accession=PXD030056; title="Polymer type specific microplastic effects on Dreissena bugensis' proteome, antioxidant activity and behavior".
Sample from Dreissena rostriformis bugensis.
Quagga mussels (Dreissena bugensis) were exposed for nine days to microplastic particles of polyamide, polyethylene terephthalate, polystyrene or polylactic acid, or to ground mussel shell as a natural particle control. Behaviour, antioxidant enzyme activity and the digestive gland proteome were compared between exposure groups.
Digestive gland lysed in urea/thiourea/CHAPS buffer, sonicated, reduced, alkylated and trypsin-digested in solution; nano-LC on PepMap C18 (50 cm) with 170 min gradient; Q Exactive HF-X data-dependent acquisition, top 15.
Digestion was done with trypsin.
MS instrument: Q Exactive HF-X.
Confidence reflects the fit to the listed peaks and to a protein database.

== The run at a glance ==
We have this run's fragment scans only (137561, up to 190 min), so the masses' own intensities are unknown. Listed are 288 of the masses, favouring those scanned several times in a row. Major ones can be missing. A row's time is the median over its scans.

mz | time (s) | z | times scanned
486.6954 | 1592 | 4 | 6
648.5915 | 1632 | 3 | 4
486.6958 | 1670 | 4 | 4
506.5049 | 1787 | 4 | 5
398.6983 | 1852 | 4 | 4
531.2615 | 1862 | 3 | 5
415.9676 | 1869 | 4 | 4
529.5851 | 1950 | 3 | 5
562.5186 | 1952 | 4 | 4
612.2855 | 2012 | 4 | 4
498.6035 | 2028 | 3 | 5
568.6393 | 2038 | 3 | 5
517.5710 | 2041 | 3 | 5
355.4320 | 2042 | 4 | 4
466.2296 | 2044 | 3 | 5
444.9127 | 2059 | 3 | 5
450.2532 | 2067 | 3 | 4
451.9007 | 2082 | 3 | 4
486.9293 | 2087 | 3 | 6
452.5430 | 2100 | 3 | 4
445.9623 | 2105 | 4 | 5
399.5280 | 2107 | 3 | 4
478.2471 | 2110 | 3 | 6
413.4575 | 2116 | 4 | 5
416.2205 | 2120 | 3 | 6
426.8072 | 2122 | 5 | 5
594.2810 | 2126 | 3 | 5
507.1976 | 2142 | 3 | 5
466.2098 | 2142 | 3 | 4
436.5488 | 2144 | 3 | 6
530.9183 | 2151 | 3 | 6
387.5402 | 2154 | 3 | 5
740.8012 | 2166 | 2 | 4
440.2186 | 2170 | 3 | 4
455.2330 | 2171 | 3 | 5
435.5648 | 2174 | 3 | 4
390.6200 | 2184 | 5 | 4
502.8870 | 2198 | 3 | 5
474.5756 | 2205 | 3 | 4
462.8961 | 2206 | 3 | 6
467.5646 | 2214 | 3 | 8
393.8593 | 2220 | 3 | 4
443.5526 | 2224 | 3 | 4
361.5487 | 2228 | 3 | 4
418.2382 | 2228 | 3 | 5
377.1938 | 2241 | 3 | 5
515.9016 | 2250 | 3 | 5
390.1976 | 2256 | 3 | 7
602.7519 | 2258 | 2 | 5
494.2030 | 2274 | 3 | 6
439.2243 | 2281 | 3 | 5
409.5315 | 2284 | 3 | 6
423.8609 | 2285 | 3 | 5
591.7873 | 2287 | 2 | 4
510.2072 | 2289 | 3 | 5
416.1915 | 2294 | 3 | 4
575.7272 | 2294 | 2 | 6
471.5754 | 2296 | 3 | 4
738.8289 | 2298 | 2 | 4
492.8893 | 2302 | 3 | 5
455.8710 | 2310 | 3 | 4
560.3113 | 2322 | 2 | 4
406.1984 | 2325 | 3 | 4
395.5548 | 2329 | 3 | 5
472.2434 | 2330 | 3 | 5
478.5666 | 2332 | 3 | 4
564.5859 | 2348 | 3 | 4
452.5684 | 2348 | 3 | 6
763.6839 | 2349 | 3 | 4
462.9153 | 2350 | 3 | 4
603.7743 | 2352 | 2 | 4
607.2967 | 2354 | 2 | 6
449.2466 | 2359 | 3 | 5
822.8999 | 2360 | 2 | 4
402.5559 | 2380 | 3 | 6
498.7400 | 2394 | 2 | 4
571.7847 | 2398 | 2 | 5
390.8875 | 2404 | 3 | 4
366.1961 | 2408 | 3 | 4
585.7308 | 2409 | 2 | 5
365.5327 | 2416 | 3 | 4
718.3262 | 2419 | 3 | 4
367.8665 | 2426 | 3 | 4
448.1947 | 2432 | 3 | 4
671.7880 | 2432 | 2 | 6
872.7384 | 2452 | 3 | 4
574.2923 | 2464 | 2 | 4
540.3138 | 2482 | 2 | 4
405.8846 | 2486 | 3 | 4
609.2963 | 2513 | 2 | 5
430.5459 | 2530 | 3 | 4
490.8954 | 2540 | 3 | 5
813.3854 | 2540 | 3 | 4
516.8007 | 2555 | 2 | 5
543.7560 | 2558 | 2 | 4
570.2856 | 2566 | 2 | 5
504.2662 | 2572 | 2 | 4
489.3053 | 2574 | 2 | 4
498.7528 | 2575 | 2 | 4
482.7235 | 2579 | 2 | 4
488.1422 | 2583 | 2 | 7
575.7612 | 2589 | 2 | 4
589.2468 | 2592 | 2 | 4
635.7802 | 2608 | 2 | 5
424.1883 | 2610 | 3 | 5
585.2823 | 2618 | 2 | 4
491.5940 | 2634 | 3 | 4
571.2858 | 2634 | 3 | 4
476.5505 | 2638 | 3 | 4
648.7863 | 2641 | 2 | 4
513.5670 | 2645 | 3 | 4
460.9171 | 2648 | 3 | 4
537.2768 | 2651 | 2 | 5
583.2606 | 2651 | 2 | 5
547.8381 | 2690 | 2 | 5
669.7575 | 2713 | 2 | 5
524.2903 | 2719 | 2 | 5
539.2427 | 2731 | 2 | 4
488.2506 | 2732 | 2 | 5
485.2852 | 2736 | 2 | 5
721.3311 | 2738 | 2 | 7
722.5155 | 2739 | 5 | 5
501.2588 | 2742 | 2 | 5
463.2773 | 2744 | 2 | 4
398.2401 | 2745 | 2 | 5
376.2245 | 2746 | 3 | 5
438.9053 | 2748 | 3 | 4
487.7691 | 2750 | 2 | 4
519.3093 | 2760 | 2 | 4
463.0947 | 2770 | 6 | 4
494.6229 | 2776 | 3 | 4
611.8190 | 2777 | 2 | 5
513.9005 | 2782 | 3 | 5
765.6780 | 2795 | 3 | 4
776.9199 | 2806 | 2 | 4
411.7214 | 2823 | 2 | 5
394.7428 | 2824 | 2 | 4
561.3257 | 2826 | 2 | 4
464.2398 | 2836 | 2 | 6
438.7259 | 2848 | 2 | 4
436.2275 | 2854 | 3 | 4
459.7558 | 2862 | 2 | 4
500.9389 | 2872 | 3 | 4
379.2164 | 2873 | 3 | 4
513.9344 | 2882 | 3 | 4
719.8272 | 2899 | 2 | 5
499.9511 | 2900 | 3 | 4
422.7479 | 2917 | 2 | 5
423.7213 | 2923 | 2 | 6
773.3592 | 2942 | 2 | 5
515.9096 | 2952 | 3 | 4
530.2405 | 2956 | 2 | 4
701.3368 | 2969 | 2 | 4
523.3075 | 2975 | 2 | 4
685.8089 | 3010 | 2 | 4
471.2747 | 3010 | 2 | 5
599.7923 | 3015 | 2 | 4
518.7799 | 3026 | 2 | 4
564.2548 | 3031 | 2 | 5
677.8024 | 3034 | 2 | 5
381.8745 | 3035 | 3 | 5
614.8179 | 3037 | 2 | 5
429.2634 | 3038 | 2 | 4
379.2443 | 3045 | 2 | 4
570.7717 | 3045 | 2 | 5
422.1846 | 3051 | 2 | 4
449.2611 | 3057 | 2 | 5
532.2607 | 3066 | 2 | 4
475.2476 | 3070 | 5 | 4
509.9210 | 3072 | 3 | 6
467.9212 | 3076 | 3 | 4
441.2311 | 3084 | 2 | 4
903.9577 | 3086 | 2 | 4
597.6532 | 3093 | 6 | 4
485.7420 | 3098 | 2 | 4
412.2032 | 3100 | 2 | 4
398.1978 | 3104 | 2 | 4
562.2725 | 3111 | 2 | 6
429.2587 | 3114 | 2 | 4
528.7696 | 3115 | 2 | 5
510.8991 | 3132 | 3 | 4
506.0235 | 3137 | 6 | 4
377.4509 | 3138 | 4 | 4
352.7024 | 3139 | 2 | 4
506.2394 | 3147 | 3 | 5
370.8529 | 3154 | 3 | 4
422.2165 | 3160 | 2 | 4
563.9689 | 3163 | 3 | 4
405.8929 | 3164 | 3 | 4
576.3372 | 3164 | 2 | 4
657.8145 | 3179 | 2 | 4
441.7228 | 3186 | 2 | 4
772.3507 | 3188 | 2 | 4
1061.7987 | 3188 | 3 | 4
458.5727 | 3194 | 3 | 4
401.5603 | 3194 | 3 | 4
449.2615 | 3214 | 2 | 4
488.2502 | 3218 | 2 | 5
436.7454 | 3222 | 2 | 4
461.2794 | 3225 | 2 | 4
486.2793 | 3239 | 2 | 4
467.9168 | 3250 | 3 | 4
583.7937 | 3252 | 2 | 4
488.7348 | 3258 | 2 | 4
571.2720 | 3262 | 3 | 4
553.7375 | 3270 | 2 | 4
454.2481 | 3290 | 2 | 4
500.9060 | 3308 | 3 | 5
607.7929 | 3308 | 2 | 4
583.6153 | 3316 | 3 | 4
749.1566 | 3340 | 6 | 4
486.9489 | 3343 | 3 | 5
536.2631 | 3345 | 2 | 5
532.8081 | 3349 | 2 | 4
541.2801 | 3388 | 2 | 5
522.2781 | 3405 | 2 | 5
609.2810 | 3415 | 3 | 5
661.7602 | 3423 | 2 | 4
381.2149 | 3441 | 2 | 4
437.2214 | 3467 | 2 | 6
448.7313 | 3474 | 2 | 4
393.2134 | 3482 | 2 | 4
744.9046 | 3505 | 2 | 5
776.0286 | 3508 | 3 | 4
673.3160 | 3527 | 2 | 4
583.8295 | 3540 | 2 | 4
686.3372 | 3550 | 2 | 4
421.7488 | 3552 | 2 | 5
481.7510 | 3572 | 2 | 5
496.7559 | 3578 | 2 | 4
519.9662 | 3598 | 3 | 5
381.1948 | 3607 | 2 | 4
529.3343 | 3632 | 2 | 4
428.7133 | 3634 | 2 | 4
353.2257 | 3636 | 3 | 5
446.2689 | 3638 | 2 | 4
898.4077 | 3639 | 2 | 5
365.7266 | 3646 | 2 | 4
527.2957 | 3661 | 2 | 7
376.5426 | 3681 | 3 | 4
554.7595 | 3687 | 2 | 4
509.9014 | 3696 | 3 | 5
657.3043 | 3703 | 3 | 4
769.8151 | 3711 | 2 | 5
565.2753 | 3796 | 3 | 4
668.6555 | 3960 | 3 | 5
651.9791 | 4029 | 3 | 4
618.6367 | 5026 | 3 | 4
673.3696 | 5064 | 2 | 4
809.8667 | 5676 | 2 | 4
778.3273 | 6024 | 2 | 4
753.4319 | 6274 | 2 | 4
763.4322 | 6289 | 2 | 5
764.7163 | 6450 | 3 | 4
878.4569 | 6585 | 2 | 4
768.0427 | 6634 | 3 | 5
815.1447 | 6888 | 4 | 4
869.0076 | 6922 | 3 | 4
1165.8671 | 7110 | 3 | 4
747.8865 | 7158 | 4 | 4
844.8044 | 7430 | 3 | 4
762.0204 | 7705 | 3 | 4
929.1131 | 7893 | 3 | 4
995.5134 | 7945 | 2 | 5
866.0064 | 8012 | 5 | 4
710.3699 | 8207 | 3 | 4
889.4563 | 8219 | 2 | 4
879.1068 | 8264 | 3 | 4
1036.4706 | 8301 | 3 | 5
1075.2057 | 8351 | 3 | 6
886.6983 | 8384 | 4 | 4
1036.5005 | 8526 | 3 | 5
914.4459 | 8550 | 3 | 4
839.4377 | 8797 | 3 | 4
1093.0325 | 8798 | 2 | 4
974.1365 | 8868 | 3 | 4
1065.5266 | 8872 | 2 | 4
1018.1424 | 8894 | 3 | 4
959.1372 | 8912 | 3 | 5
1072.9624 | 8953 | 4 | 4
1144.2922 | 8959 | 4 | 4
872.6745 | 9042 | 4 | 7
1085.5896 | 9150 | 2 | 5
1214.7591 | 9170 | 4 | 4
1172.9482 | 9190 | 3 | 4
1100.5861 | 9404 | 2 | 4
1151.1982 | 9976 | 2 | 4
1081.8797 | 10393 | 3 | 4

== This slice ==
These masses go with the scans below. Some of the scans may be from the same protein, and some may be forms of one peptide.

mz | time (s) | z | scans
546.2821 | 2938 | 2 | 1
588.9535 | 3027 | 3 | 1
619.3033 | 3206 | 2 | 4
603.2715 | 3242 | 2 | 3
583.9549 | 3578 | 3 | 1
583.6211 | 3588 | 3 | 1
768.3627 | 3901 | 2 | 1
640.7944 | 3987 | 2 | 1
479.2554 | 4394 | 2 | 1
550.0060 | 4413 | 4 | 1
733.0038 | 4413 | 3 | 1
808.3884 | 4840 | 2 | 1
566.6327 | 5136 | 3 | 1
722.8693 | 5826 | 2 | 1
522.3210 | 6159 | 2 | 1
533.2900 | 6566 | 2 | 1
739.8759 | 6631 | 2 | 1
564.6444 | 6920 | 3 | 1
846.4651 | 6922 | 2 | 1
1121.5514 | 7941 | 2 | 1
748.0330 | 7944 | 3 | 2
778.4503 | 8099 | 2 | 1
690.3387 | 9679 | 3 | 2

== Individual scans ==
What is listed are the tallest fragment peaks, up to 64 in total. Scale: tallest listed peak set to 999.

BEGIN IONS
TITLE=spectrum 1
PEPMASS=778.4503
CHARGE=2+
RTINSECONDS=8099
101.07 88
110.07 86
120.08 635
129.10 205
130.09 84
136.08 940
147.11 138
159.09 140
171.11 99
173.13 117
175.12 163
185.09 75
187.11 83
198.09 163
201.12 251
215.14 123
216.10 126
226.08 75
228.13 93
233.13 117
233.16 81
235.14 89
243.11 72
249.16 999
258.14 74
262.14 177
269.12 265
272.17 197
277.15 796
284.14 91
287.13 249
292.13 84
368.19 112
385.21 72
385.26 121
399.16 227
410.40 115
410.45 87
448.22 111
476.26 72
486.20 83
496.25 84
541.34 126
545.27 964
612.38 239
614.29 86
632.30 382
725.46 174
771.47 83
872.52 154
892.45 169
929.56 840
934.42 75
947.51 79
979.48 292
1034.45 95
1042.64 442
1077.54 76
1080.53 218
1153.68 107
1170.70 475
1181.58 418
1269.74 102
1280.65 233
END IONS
Labelled peaks: 101.07 (imm Q), 120.08 (imm F), 175.12 (y1), 198.09 (b3-H2O), 216.10 (b3), 228.13 (AGV internal), 269.12 (b4-H2O), 272.17 (y2), 287.13 (b4), 368.19 (b5-H2O), 385.26 (y3), 496.25 (b6-H2O), 541.34 (y5), 612.38 (y6), 725.46 (y7), 872.52 (y8), 929.56 (y9), 1042.64 (y10), 1153.68 (y11-NH3), 1170.70 (y11)
Potential peptides:
1. GGTAVQLGFIAGVIPR: 0.99
Looks chimeric with: LYVTTSLFSPWDK, charge 2, m/z 778.90; its peaks: 147.11 (y1), 262.14 (y2), 277.15 (b2), 448.22 (y3), 545.27 (y4), 632.30 (y5), 892.45 (y7), 979.48 (y8), 1080.53 (y9), 1181.58 (y10), 1280.65 (y11)

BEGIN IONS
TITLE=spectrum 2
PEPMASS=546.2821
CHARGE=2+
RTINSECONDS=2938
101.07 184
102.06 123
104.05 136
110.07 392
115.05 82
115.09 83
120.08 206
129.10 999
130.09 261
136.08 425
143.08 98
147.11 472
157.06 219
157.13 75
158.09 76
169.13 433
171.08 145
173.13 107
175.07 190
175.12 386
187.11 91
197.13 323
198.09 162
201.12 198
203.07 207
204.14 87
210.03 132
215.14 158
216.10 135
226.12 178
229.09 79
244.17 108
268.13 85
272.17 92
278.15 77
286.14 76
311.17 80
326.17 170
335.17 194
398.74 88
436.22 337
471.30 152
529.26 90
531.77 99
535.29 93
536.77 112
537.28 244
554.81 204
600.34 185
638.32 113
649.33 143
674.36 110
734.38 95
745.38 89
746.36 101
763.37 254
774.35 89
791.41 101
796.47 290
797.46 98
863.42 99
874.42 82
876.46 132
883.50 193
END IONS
Labelled peaks: 101.07 (a1), 104.05 (imm M), 129.10 (y1-H2O), 130.09 (y1-NH3), 147.11 (y1), 198.09 (b2-H2O), 216.10 (b2), 278.15 (y2), 311.17 (b3-H2O), 335.17 (y3), 436.22 (y4), 535.29 (y5), 537.28 (parent-H2O^2+), 649.33 (y6), 746.36 (y7-NH3), 763.37 (y7), 876.46 (y8)
Potential peptides:
1. QSINNVTGMK: 0.99

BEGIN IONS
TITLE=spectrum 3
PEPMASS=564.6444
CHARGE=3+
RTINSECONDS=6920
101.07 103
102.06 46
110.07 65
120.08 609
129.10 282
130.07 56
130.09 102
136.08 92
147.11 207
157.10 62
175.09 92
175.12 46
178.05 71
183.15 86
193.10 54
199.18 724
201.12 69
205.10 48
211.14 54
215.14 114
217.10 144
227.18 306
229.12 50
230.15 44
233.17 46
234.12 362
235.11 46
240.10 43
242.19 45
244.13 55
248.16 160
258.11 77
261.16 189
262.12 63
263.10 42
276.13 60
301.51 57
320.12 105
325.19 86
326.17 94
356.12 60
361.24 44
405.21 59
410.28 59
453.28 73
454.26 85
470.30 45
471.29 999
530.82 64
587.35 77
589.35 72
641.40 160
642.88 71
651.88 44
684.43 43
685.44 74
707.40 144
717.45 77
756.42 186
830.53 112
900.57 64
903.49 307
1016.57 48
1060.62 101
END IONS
Labelled peaks: 101.07 (imm Q), 102.06 (imm E), 120.08 (imm F), 129.10 (y1-H2O), 130.09 (y1-NH3), 147.11 (y1), 201.12 (EV-CO internal), 215.14 (LT internal), 229.12 (EV internal), 230.15 (y2-H2O), 234.12 (a2), 240.10 (QE-H2O internal), 242.19 (LK internal), 248.16 (y2), 258.11 (QE internal), 262.12 (b2), 276.13 (FQ internal), 361.24 (y3), 470.30 (LKEV internal), 471.29 (y8-H2O^2+), 530.82 (y9^2+), 587.35 (y10^2+), 589.35 (y5), 642.88 (y11-H2O^2+), 651.88 (y11^2+), 707.40 (y12-NH3^2+), 717.45 (y6), 830.53 (y7), 1060.62 (y9)
Potential peptides:
1. NFQELTELKEVLTK: 0.99

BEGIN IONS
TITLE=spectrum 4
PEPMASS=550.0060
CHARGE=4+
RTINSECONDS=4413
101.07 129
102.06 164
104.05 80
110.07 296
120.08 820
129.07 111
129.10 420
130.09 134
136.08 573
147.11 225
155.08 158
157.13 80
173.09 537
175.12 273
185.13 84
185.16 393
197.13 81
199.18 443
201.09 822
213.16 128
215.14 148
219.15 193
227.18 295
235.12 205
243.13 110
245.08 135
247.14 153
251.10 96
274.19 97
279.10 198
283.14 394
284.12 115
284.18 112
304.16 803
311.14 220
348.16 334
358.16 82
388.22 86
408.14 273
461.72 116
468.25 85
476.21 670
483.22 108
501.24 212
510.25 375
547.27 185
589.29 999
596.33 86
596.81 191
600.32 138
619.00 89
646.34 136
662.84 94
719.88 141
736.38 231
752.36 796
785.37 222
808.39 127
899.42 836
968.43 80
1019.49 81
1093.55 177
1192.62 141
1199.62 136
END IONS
Labelled peaks: 101.07 (imm Q), 102.06 (imm E), 110.07 (imm H), 129.10 (y1-H2O), 130.09 (y1-NH3), 136.08 (imm Y), 147.11 (y1), 251.10 (a2), 279.10 (b2), 284.18 (y2), 408.14 (b3), 461.72 (y8^2+), 483.22 (y13^3+), 501.24 (y9-H2O^2+), 510.25 (y9^2+), 785.37 (y7), 1019.49 (y9)
Potential peptides:
1. YDEITQALEDPHTGDEVHK: 0.90

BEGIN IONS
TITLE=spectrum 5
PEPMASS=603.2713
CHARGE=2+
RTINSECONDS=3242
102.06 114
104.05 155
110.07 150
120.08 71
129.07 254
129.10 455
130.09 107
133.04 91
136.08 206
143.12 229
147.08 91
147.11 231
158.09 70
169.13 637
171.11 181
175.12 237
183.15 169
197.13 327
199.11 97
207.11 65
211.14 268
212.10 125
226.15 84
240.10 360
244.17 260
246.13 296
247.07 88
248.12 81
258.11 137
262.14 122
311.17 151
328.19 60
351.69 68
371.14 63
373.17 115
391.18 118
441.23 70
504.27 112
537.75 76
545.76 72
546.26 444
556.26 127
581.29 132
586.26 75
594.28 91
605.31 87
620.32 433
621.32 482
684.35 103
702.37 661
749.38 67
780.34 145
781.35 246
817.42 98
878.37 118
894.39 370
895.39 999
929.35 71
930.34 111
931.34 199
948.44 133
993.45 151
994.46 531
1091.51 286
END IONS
Labelled peaks: 102.06 (a1), 104.05 (imm M), 129.10 (y1-H2O), 130.09 (y1-NH3), 147.11 (y1), 240.10 (b2-H2O), 258.11 (b2), 262.14 (y2), 351.69 (y6^2+), 371.14 (b3-H2O), 373.17 (y3-H2O), 391.18 (y3), 441.23 (PTLE internal), 504.27 (y4), 556.26 (PTLED internal), 605.31 (y5), 684.35 (y6-H2O), 702.37 (y6), 948.44 (y8)
Potential peptides:
1. EQMDPTLEDK: 0.99

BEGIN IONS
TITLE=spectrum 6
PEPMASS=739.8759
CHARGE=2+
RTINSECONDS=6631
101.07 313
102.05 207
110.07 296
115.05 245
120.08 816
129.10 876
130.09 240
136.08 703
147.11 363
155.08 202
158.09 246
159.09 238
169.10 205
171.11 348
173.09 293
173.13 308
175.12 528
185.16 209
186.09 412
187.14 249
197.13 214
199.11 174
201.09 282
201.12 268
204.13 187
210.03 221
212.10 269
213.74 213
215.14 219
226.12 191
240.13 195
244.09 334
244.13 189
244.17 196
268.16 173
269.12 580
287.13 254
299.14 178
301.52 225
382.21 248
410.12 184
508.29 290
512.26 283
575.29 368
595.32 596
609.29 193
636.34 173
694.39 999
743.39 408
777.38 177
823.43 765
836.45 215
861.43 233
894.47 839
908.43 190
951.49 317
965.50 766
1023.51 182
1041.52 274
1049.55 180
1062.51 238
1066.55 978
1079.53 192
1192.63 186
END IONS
Labelled peaks: 101.07 (imm Q), 120.08 (imm F), 129.10 (y1-H2O), 130.09 (y1-NH3), 147.11 (y1), 158.09 (a2), 186.09 (b2), 269.12 (b3-H2O), 287.13 (b3), 382.21 (b4-H2O), 636.34 (y5), 836.45 (y7), 951.49 (y8), 1062.51 (y9-NH3), 1079.53 (y9), 1192.63 (y10)
Potential peptides:
1. NATLQDSLDQFVK: 0.98

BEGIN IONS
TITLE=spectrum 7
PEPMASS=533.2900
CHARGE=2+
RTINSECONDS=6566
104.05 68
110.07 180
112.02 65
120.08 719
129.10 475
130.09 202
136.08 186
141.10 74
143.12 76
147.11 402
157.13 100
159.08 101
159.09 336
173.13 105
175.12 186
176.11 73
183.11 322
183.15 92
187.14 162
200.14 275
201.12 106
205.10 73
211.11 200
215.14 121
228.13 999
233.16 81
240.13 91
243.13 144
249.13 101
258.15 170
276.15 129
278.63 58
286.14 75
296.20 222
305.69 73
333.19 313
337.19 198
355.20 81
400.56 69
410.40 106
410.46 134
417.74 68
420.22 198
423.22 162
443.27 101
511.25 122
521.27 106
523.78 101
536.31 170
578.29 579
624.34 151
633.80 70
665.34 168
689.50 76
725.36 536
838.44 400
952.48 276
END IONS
Labelled peaks: 120.08 (imm F), 129.10 (y1-H2O), 130.09 (y1-NH3), 147.11 (y1), 159.08 (GT internal), 159.09 (imm W), 200.14 (a2), 205.10 (FG internal), 211.11 (b2-NH3), 228.13 (b2), 333.19 (y2), 420.22 (y3), 521.27 (y4), 578.29 (y5), 725.36 (y6), 838.44 (y7), 952.48 (y8)
Potential peptides:
1. INLFGTSWK: 0.99

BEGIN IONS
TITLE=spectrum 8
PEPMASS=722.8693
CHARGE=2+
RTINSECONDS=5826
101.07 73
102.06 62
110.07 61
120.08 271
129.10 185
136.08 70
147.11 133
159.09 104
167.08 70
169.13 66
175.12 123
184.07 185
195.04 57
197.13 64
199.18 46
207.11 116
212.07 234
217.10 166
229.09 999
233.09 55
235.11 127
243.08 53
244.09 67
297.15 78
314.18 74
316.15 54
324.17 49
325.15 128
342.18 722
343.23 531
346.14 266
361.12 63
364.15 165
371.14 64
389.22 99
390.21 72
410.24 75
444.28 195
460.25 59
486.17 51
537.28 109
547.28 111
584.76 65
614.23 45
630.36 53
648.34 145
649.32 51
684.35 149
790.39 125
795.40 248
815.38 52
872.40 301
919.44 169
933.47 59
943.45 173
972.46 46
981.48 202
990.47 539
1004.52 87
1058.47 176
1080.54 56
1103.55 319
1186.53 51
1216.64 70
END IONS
Labelled peaks: 102.06 (imm E), 129.10 (y1-H2O), 147.11 (y1), 159.09 (imm W), 169.13 (PV-CO internal), 197.13 (PV internal), 212.07 (b2-NH3), 229.09 (b2), 314.18 (a3), 324.17 (b3-H2O), 325.15 (b3-NH3), 342.18 (b3), 343.23 (y3), 361.12 (AEC(+57.02) internal), 444.28 (y4), 630.36 (y5), 790.39 (y6), 919.44 (y7), 972.46 (y8-H2O), 990.47 (y8), 1103.55 (y9), 1216.64 (y10)
Potential peptides:
1. NNLIAEC(+57.02)WTPVK: 0.99

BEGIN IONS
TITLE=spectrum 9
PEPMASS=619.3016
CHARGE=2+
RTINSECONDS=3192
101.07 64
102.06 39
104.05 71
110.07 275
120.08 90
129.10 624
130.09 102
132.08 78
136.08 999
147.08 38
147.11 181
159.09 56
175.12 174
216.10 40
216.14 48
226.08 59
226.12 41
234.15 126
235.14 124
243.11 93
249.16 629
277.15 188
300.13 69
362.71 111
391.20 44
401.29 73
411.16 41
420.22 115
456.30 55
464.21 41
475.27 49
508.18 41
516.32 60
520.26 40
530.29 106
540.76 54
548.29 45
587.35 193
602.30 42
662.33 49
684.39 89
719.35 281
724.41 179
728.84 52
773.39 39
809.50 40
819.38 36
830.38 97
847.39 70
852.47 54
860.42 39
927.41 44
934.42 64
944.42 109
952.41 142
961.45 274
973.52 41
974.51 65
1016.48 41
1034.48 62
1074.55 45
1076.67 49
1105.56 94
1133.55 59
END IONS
Labelled peaks: no assignments
Potential peptides: no reliable match

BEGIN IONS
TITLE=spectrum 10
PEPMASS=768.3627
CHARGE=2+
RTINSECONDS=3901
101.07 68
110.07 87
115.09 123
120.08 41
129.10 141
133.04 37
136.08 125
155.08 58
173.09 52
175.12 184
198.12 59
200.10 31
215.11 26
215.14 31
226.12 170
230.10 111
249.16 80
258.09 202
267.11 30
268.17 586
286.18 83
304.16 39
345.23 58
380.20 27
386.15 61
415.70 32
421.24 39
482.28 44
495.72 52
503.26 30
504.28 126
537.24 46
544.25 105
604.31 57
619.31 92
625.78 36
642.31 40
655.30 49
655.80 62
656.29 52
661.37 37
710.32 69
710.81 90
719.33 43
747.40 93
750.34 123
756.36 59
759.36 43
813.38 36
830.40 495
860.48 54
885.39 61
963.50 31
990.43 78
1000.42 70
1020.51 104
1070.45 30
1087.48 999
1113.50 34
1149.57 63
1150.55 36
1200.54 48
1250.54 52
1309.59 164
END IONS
Labelled peaks: 101.07 (imm Q), 133.04 (imm C(cam)), 136.08 (imm Y), 155.08 (b2-H2O), 173.09 (b2), 175.12 (y1), 200.10 (AQ internal), 215.14 (TL internal), 230.10 (PC(+57.02)-CO internal), 258.09 (PC(+57.02) internal), 268.17 (b3-H2O), 286.18 (b3), 304.16 (y2), 415.70 (y7^2+), 495.72 (y8^2+), 503.26 (y4), 544.25 (y9^2+), 604.31 (y5), 625.78 (y10^2+), 656.29 (PETAQE internal), 759.36 (parent-H2O^2+), 813.38 (y7-NH3), 830.40 (y7), 990.43 (y8), 1070.45 (y9-NH3), 1087.48 (y9), 1250.54 (y10)
Potential peptides:
1. ATLYPC(+57.02)PETAQER: 0.99

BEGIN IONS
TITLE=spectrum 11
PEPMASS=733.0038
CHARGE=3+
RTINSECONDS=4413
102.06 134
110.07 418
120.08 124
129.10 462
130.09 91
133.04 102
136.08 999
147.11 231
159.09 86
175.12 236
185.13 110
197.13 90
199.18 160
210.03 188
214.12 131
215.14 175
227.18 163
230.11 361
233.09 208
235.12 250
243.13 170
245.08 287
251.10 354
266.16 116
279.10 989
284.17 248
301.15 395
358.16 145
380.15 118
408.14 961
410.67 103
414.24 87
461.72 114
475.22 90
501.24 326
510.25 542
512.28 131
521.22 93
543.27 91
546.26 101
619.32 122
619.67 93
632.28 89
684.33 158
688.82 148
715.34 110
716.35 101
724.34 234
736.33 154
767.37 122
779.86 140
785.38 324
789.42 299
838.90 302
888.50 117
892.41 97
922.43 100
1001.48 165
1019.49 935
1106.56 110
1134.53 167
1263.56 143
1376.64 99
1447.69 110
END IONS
Same neutral mass as scan 4, in a different charge state and at about the same time. The peaks in common include that scan's b2, b3, y1, y2, y7, y8^2+, y9 and y9^2+.
Labelled peaks: 102.06 (imm E), 110.07 (imm H), 129.10 (y1-H2O), 130.09 (y1-NH3), 136.08 (imm Y), 147.11 (y1), 185.13 (AL internal), 197.13 (IT-H2O internal), 215.14 (IT internal), 230.11 (TQ internal), 235.12 (PH internal), 243.13 (EI internal), 245.08 (DE internal), 251.10 (a2), 266.16 (y2-H2O), 279.10 (b2), 284.17 (y2), 301.15 (TQA internal), 358.16 (DEI internal), 380.15 (a3), 408.14 (b3), 414.24 (ITQA internal), 461.72 (y8^2+), 501.24 (y9-H2O^2+), 510.25 (y9^2+), 512.28 (y4), 521.22 (b4), 632.28 (y11^2+), 684.33 (y6), 688.82 (y12^2+), 715.34 (y13-H2O^2+), 724.34 (y13^2+), 767.37 (y7-H2O), 779.86 (y14-NH3^2+), 785.38 (y7), 838.90 (y15^2+), 922.43 (y8), 1001.48 (y9-H2O), 1019.49 (y9), 1134.53 (y10), 1263.56 (y11), 1376.64 (y12), 1447.69 (y13)
Potential peptides:
1. YDEITQALEDPHTGDEVHK: 0.99

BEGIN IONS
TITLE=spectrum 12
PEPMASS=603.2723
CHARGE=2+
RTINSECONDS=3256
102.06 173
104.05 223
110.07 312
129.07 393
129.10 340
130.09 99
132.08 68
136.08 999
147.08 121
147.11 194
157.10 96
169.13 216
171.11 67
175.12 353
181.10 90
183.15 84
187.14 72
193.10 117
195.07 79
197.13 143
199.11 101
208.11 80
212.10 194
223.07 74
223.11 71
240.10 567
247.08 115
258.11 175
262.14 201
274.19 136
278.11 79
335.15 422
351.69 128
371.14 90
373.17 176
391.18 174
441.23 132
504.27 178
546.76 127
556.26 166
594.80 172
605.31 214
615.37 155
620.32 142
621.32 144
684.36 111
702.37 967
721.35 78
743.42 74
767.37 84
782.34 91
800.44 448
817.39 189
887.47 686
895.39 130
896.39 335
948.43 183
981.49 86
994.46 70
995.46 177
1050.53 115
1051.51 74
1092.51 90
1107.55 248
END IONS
Same precursor as scan 5 and at about the same time. Recurring here: that scan's y1, y2, y3, y4, y5, y6, y6^2+ and y8.
Labelled peaks: 102.06 (a1), 104.05 (imm M), 129.10 (y1-H2O), 130.09 (y1-NH3), 147.11 (y1), 240.10 (b2-H2O), 258.11 (b2), 262.14 (y2), 351.69 (y6^2+), 371.14 (b3-H2O), 373.17 (y3-H2O), 391.18 (y3), 441.23 (PTLE internal), 504.27 (y4), 556.26 (PTLED internal), 605.31 (y5), 684.36 (y6-H2O), 702.37 (y6), 817.39 (y7), 948.43 (y8)
Potential peptides:
1. EQMDPTLEDK: 0.99

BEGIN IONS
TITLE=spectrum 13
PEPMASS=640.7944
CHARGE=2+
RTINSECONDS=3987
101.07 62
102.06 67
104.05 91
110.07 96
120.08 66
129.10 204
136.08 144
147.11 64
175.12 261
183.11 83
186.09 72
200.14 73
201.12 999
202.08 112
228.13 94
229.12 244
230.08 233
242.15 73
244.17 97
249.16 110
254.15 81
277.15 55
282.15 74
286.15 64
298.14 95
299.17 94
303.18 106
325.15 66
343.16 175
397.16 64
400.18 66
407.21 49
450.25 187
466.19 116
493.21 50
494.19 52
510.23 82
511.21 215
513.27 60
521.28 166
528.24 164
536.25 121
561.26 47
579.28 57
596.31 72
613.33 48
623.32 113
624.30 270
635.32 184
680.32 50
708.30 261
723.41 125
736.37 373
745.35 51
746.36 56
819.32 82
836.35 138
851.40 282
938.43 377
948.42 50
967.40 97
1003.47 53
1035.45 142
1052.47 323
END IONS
Labelled peaks: 101.07 (imm Q), 120.08 (imm F), 175.12 (y1), 186.09 (NA internal), 200.14 (LN-CO internal), 201.12 (a2), 202.08 (NS internal), 228.13 (LN internal), 229.12 (b2), 303.18 (y2), 325.15 (b3-H2O), 343.16 (b3), 450.25 (y3), 521.28 (y4), 635.32 (y5), 736.37 (y6), 851.40 (y7), 938.43 (y8), 1035.45 (y9-NH3), 1052.47 (y9)
Potential peptides:
1. DLNSDTNAFQR: 0.99

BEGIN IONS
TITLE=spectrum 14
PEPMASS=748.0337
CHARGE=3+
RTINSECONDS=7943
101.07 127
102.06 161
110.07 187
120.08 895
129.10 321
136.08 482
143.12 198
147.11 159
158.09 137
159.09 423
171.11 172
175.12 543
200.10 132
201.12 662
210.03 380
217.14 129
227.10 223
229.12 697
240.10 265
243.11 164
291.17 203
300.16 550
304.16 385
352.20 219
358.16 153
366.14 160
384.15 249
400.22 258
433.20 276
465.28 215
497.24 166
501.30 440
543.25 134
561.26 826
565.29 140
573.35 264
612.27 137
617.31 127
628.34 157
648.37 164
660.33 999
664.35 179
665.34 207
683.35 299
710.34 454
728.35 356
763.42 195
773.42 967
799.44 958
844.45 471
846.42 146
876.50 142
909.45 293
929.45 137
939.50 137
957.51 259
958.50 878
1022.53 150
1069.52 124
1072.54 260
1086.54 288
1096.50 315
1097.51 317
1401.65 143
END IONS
Labelled peaks: 101.07 (imm Q), 102.06 (a1), 158.09 (y1-NH3), 175.12 (y1), 240.10 (b2-H2O), 304.16 (y2), 358.16 (IED internal), 384.15 (b4-H2O), 433.20 (y3), 497.24 (b5-H2O), 543.25 (y4-H2O), 561.26 (y4), 612.27 (b6-NH3), 660.33 (y5), 710.34 (b7-H2O), 728.35 (b7), 773.42 (y6), 844.45 (y7), 958.50 (y8), 1069.52 (y9-NH3), 1086.54 (y9), 1401.65 (y12)
Potential peptides:
1. EQSGLNVIEDAQNALVQEER: 0.99

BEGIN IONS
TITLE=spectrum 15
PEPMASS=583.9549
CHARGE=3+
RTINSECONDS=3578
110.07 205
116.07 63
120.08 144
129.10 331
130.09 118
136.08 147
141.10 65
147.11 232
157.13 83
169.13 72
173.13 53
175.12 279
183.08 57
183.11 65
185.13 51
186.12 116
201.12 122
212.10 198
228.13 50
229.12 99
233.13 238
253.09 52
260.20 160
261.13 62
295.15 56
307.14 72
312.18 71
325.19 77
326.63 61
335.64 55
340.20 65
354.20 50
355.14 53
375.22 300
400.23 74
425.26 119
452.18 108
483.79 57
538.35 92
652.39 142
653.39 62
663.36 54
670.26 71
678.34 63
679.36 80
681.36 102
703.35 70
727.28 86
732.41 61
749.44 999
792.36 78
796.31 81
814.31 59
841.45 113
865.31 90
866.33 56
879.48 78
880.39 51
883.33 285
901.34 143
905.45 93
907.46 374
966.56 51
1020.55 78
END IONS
Labelled peaks: 110.07 (imm H), 175.12 (y1), 212.10 (PN internal), 228.13 (NI internal), 295.15 (a3), 312.18 (y2), 325.19 (PNI internal), 326.63 (b6-H2O^2+), 335.64 (b6^2+), 355.14 (b7-H2O^2+), 375.22 (y6^2+), 425.26 (y3), 452.18 (b4), 538.35 (y4), 652.39 (y5), 670.26 (b6), 727.28 (b7), 732.41 (y6-NH3), 749.44 (y6), 796.31 (b8-H2O), 814.31 (b8), 883.33 (b9-H2O), 901.34 (b9)
Potential peptides:
1. HGQEMSGSSVPNILHR at M+1: 0.99

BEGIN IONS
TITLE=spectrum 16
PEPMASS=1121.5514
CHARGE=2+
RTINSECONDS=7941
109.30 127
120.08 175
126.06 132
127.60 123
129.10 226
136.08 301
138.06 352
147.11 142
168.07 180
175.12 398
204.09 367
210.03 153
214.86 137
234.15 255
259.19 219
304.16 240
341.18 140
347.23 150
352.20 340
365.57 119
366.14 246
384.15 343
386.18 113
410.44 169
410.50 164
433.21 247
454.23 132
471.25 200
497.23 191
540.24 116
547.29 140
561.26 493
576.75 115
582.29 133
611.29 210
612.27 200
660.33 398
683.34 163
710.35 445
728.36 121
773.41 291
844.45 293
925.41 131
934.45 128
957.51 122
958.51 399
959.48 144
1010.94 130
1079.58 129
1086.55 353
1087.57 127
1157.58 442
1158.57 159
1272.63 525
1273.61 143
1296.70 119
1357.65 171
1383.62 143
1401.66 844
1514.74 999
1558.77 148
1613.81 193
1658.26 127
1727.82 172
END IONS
Same neutral mass as scan 14, in a different charge state and at about the same time. Shared peaks include scan 14's y3, y4, y5, y6, y7, y8, y9 and y12.
Labelled peaks: 175.12 (y1), 304.16 (y2), 384.15 (b4-H2O), 433.21 (y3), 497.23 (b5-H2O), 561.26 (y4), 611.29 (b6-H2O), 612.27 (b6-NH3), 660.33 (y5), 710.35 (b7-H2O), 728.36 (b7), 773.41 (y6), 844.45 (y7), 958.51 (y8), 1086.55 (y9), 1157.58 (y10), 1272.63 (y11), 1401.66 (y12), 1514.74 (y13), 1613.81 (y14)
Potential peptides:
1. EQSGLNVIEDAQNALVQEER: 0.99

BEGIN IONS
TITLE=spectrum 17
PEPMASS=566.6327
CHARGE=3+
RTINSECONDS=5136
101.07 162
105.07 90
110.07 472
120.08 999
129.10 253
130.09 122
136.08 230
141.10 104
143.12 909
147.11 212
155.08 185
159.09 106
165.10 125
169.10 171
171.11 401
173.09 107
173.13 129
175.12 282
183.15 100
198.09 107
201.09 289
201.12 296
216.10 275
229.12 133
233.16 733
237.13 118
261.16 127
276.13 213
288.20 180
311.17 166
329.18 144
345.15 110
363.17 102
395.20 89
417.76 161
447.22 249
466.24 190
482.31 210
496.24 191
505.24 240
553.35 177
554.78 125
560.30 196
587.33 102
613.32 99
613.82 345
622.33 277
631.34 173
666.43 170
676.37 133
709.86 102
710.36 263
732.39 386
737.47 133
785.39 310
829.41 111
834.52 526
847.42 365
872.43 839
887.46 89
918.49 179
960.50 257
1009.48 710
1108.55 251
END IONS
Labelled peaks: 101.07 (imm Q), 110.07 (imm H), 120.08 (imm F), 136.08 (imm Y), 143.12 (VA-CO internal), 171.11 (VA internal), 173.13 (SI-CO internal), 175.12 (y1), 198.09 (QS-H2O internal), 201.12 (SI internal), 216.10 (QS internal), 233.16 (a2), 237.13 (VH internal), 261.16 (b2), 276.13 (FQ internal), 311.17 (QSI-H2O internal), 329.18 (QSI internal), 363.17 (FQS internal), 395.20 (y3), 466.24 (y4), 496.24 (y9-H2O^2+), 505.24 (y9^2+), 554.78 (y10^2+), 622.33 (y6), 709.86 (y13-H2O^2+), 710.36 (y13-NH3^2+), 785.39 (y7), 872.43 (y8), 1009.48 (y9), 1108.55 (y10)
Potential peptides:
1. IFQSIVHSYGVAGYR at M+1: 0.99

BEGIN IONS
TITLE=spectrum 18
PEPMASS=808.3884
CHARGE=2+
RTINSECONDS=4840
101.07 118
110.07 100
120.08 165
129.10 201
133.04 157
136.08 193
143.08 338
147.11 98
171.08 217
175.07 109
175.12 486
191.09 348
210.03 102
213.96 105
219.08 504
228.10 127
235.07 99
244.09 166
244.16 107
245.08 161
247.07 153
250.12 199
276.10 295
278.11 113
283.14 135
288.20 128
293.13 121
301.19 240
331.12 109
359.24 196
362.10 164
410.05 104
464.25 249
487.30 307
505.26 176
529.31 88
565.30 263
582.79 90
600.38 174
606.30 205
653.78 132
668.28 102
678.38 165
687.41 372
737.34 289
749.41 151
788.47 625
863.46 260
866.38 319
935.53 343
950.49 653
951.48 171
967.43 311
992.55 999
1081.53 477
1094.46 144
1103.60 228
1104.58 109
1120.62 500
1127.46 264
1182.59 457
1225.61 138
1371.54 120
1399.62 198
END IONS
Labelled peaks: no assignments
Potential peptides: none found

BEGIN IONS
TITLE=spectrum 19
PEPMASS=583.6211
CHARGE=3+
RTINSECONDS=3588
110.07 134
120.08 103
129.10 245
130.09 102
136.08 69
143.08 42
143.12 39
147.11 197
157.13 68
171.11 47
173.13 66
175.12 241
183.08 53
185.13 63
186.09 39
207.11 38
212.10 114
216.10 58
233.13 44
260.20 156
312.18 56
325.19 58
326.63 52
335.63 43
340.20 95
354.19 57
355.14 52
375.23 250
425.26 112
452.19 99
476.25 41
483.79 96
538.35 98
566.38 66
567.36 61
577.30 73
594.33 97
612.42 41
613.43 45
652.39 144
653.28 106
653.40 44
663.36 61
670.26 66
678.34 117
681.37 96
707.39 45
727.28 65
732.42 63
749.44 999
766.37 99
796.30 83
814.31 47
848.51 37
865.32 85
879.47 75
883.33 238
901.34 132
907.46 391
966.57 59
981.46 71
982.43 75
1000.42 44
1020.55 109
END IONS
Labelled peaks: 110.07 (imm H), 175.12 (y1), 186.09 (GQ internal), 212.10 (PN internal), 312.18 (y2), 325.19 (PNI internal), 326.63 (b6-H2O^2+), 335.63 (b6^2+), 355.14 (b7-H2O^2+), 375.23 (y6^2+), 425.26 (y3), 452.19 (b4), 538.35 (y4), 652.39 (y5), 670.26 (b6), 727.28 (b7), 732.42 (y6-NH3), 749.44 (y6), 796.30 (b8-H2O), 814.31 (b8), 848.51 (y7), 883.33 (b9-H2O), 901.34 (b9), 1000.42 (b10)
Potential peptides:
1. HGQEMSGSSVPNILHR: 0.99

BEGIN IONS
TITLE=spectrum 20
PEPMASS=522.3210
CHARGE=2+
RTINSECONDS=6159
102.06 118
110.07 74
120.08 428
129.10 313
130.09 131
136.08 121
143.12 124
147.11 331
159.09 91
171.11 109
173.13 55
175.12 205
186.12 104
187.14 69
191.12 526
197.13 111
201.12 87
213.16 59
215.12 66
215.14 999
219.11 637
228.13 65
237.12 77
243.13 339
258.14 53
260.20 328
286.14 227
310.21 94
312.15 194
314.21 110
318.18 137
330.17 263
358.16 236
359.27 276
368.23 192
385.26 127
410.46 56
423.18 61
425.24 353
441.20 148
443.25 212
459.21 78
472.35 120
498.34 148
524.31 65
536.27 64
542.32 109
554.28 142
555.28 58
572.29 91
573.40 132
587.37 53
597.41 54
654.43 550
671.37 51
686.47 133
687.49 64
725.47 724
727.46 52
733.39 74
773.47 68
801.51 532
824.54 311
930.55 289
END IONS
Labelled peaks: 102.06 (imm E), 129.10 (y1-H2O), 130.09 (y1-NH3), 147.11 (y1), 215.14 (a2), 243.13 (b2), 260.20 (y2), 314.21 (TIV internal), 330.17 (a3), 358.16 (b3), 359.27 (y3), 443.25 (DLTI internal), 459.21 (EDLT internal), 472.35 (y4), 554.28 (b5-H2O), 572.29 (b5), 573.40 (y5), 686.47 (y6), 801.51 (y7), 930.55 (y8)
Potential peptides:
1. LEDLTIVLK: 0.99

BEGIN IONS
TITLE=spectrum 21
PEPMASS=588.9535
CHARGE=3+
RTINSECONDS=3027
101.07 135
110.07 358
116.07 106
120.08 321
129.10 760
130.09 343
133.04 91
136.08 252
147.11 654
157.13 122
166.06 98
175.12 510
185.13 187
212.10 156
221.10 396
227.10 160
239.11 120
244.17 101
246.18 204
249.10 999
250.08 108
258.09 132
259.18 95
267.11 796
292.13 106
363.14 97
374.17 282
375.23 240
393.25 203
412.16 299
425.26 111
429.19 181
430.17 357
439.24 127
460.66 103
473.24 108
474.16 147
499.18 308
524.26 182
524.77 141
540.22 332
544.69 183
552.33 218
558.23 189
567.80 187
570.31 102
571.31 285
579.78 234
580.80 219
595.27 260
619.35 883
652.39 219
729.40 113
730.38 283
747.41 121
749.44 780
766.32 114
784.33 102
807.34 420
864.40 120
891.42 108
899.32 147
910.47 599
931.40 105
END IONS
Compared with scan 19, the neutral mass is about 16.00 Da heavier. Recurring here: that scan's y1, y3, y5, y6 and y6^2+.
Labelled peaks: 101.07 (imm Q), 110.07 (imm H), 175.12 (y1), 363.14 (b7-H2O^2+), 375.23 (y6^2+), 425.26 (y3), 524.26 (y14^3+), 652.39 (y5), 749.44 (y6), 899.32 (b9-H2O)
Potential peptides:
1. HGQEM(+15.99)SGSSVPNILHR: 0.90
Looks chimeric with: EHYQPEFVK, charge 2, m/z 588.79; its peaks: 147.11 (y1), 246.18 (y2), 267.11 (b2), 393.25 (y3), 430.17 (b3), 558.23 (b4), 619.35 (y5), 747.41 (y6), 784.33 (b6), 910.47 (y7), 931.40 (b7)

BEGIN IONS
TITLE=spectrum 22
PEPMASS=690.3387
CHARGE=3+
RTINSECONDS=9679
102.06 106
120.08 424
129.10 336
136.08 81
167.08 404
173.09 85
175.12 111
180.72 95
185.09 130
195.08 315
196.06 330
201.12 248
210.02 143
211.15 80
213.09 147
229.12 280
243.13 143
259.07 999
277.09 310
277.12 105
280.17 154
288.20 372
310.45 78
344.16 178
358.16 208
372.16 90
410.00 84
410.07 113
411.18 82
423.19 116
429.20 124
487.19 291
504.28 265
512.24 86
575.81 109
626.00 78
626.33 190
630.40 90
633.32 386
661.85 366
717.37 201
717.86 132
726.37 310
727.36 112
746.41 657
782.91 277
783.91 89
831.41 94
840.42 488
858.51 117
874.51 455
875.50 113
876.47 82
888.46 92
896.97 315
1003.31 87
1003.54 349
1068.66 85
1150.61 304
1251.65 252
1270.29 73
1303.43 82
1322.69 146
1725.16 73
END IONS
Labelled peaks: 102.06 (a1), 120.08 (imm F), 173.09 (AT internal), 175.12 (y1), 201.12 (ID-CO internal), 213.09 (b2-CH4SO), 229.12 (ID internal), 243.13 (LE internal), 259.07 (b2-H2O), 277.09 (b2), 277.12 (FE internal), 288.20 (y2), 358.16 (DLE internal), 372.16 (b3-H2O), 429.20 (DLEA internal), 487.19 (b4-H2O), 504.28 (y4), 575.81 (y9^2+), 626.33 (y10^2+), 633.32 (y5), 661.85 (y11^2+), 717.37 (y12-H2O^2+), 717.86 (y12-NH3^2+), 726.37 (y12^2+), 746.41 (y6), 782.91 (y13^2+), 831.41 (y14-H2O^2+), 840.42 (y14^2+), 874.51 (y7), 888.46 (y15-NH3^2+), 896.97 (y15^2+), 1003.54 (y8), 1150.61 (y9), 1251.65 (y10), 1322.69 (y11)
Potential peptides:
1. EM(+15.99)IDLEATFEKIESELR: 0.99

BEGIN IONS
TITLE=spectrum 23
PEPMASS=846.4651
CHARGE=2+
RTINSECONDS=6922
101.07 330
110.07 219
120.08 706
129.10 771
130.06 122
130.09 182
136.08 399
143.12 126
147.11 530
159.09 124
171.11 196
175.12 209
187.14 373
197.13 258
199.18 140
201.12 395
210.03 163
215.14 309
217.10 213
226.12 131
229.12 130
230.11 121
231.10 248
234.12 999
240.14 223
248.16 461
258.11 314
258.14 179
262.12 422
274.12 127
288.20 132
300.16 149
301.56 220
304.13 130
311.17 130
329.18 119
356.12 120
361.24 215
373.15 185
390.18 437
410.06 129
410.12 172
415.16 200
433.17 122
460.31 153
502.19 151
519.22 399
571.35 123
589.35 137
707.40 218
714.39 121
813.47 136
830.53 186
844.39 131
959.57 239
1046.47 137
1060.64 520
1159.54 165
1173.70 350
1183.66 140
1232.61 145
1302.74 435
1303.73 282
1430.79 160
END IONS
The same neutral mass as scan 3, in a different charge state and at about the same time. The peaks in common include that scan's b2, y1, y2, y3, y5 and y7.
Labelled peaks: 101.07 (imm Q), 120.08 (imm F), 129.10 (y1-H2O), 130.09 (y1-NH3), 147.11 (y1), 187.14 (LT-CO internal), 197.13 (LT-H2O internal), 201.12 (EV-CO internal), 215.14 (LT internal), 229.12 (EV internal), 230.11 (QE-CO internal), 231.10 (TE internal), 234.12 (a2), 240.14 (KE-H2O internal), 248.16 (y2), 258.11 (QE internal), 258.14 (KE internal), 262.12 (b2), 361.24 (y3), 373.15 (b3-NH3), 390.18 (b3), 460.31 (y4), 502.19 (b4-NH3), 519.22 (b4), 571.35 (y5-H2O), 589.35 (y5), 707.40 (y12-NH3^2+), 830.53 (y7), 959.57 (y8), 1173.70 (y10), 1232.61 (b10), 1302.74 (y11), 1430.79 (y12)
Potential peptides:
1. NFQELTELKEVLTK: 0.99

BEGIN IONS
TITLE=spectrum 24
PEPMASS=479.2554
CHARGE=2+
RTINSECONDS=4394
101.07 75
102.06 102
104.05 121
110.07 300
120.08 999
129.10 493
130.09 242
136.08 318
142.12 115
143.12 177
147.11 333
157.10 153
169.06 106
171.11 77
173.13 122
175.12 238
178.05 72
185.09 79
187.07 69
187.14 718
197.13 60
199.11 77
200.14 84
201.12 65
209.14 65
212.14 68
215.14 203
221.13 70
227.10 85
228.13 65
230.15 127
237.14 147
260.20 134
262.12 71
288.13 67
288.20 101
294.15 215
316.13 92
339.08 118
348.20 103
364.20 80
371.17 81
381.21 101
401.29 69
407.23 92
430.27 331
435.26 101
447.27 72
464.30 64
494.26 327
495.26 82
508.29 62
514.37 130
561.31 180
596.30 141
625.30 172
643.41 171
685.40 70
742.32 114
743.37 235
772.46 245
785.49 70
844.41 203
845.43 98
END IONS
Labelled peaks: 120.08 (imm F), 129.10 (y1-H2O), 130.09 (y1-NH3), 147.11 (y1), 187.14 (a2), 197.13 (b2-H2O), 215.14 (b2), 381.21 (y3), 495.26 (y4), 596.30 (y5), 743.37 (y6), 844.41 (y7)
Potential peptides:
1. ITFTNSFK: 0.99

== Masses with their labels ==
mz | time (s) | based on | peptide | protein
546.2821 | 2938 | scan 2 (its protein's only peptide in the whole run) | QSINNVTGMK | rRNA-processing protein EBP2 (A0A9D3Y7Y5) (rests on one peptide)
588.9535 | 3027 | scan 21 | HGQEM(+15.99)SGSSVPNILHR | V-type proton ATPase subunit a (A0A9D4RD15)
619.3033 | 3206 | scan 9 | not assigned | -
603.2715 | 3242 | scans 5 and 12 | EQMDPTLEDK | V-type proton ATPase subunit a (A0A9D4RD15)
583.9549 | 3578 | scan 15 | HGQEMSGSSVPNILHR at M+1 | V-type proton ATPase subunit a (A0A9D4RD15)
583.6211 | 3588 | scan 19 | HGQEMSGSSVPNILHR | V-type proton ATPase subunit a (A0A9D4RD15)
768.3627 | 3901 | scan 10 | ATLYPC(+57.02)PETAQER | V-type proton ATPase subunit a (A0A9D4RD15)
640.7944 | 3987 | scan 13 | DLNSDTNAFQR | V-type proton ATPase subunit a (A0A9D4RD15)
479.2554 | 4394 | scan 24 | ITFTNSFK | V-type proton ATPase subunit a (A0A9D4RD15)
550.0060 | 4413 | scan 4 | YDEITQALEDPHTGDEVHK | V-type proton ATPase subunit a (A0A9D4RD15)
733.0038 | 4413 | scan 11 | YDEITQALEDPHTGDEVHK | V-type proton ATPase subunit a (A0A9D4RD15)
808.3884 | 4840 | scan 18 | not assigned | -
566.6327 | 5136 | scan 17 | IFQSIVHSYGVAGYR at M+1 | V-type proton ATPase subunit a (A0A9D4RD15)
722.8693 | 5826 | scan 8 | NNLIAEC(+57.02)WTPVK | V-type proton ATPase subunit a (A0A9D4RD15)
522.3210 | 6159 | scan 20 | LEDLTIVLK | V-type proton ATPase subunit a (A0A9D4RD15)
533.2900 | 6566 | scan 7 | INLFGTSWK | V-type proton ATPase subunit a (A0A9D4RD15)
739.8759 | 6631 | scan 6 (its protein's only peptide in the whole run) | NATLQDSLDQFVK | C2H2-type domain-containing protein (A0A9D4L0J7) (rests on one peptide)
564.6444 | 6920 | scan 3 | NFQELTELKEVLTK | V-type proton ATPase subunit a (A0A9D4RD15)
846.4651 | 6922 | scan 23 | NFQELTELKEVLTK | V-type proton ATPase subunit a (A0A9D4RD15)
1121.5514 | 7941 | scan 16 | EQSGLNVIEDAQNALVQEER | V-type proton ATPase subunit a (A0A9D4RD15)
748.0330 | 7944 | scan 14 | EQSGLNVIEDAQNALVQEER | V-type proton ATPase subunit a (A0A9D4RD15)
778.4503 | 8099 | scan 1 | GGTAVQLGFIAGVIPR | V-type proton ATPase subunit a (A0A9D4RD15)
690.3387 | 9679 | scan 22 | EM(+15.99)IDLEATFEKIESELR | V-type proton ATPase subunit a (A0A9D4RD15)

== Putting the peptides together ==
- Scans 1, 3, 4, 5, 7, 8, 10, 11, 12, 13, 14, 15, 16, 17, 19, 20, 21, 22, 23 and 24: 14 peptides of V-type proton ATPase subunit a (DPMN_026949, A0A9D4RD15, Dreissena polymorpha). These scans cover residues 39-49, 93-109, 121-134, 141-176, 198-216, 241-253, 264-272, 316-327, 338-353, 372-386, 471-479, 524-531 and 877-886 of its 886 residues.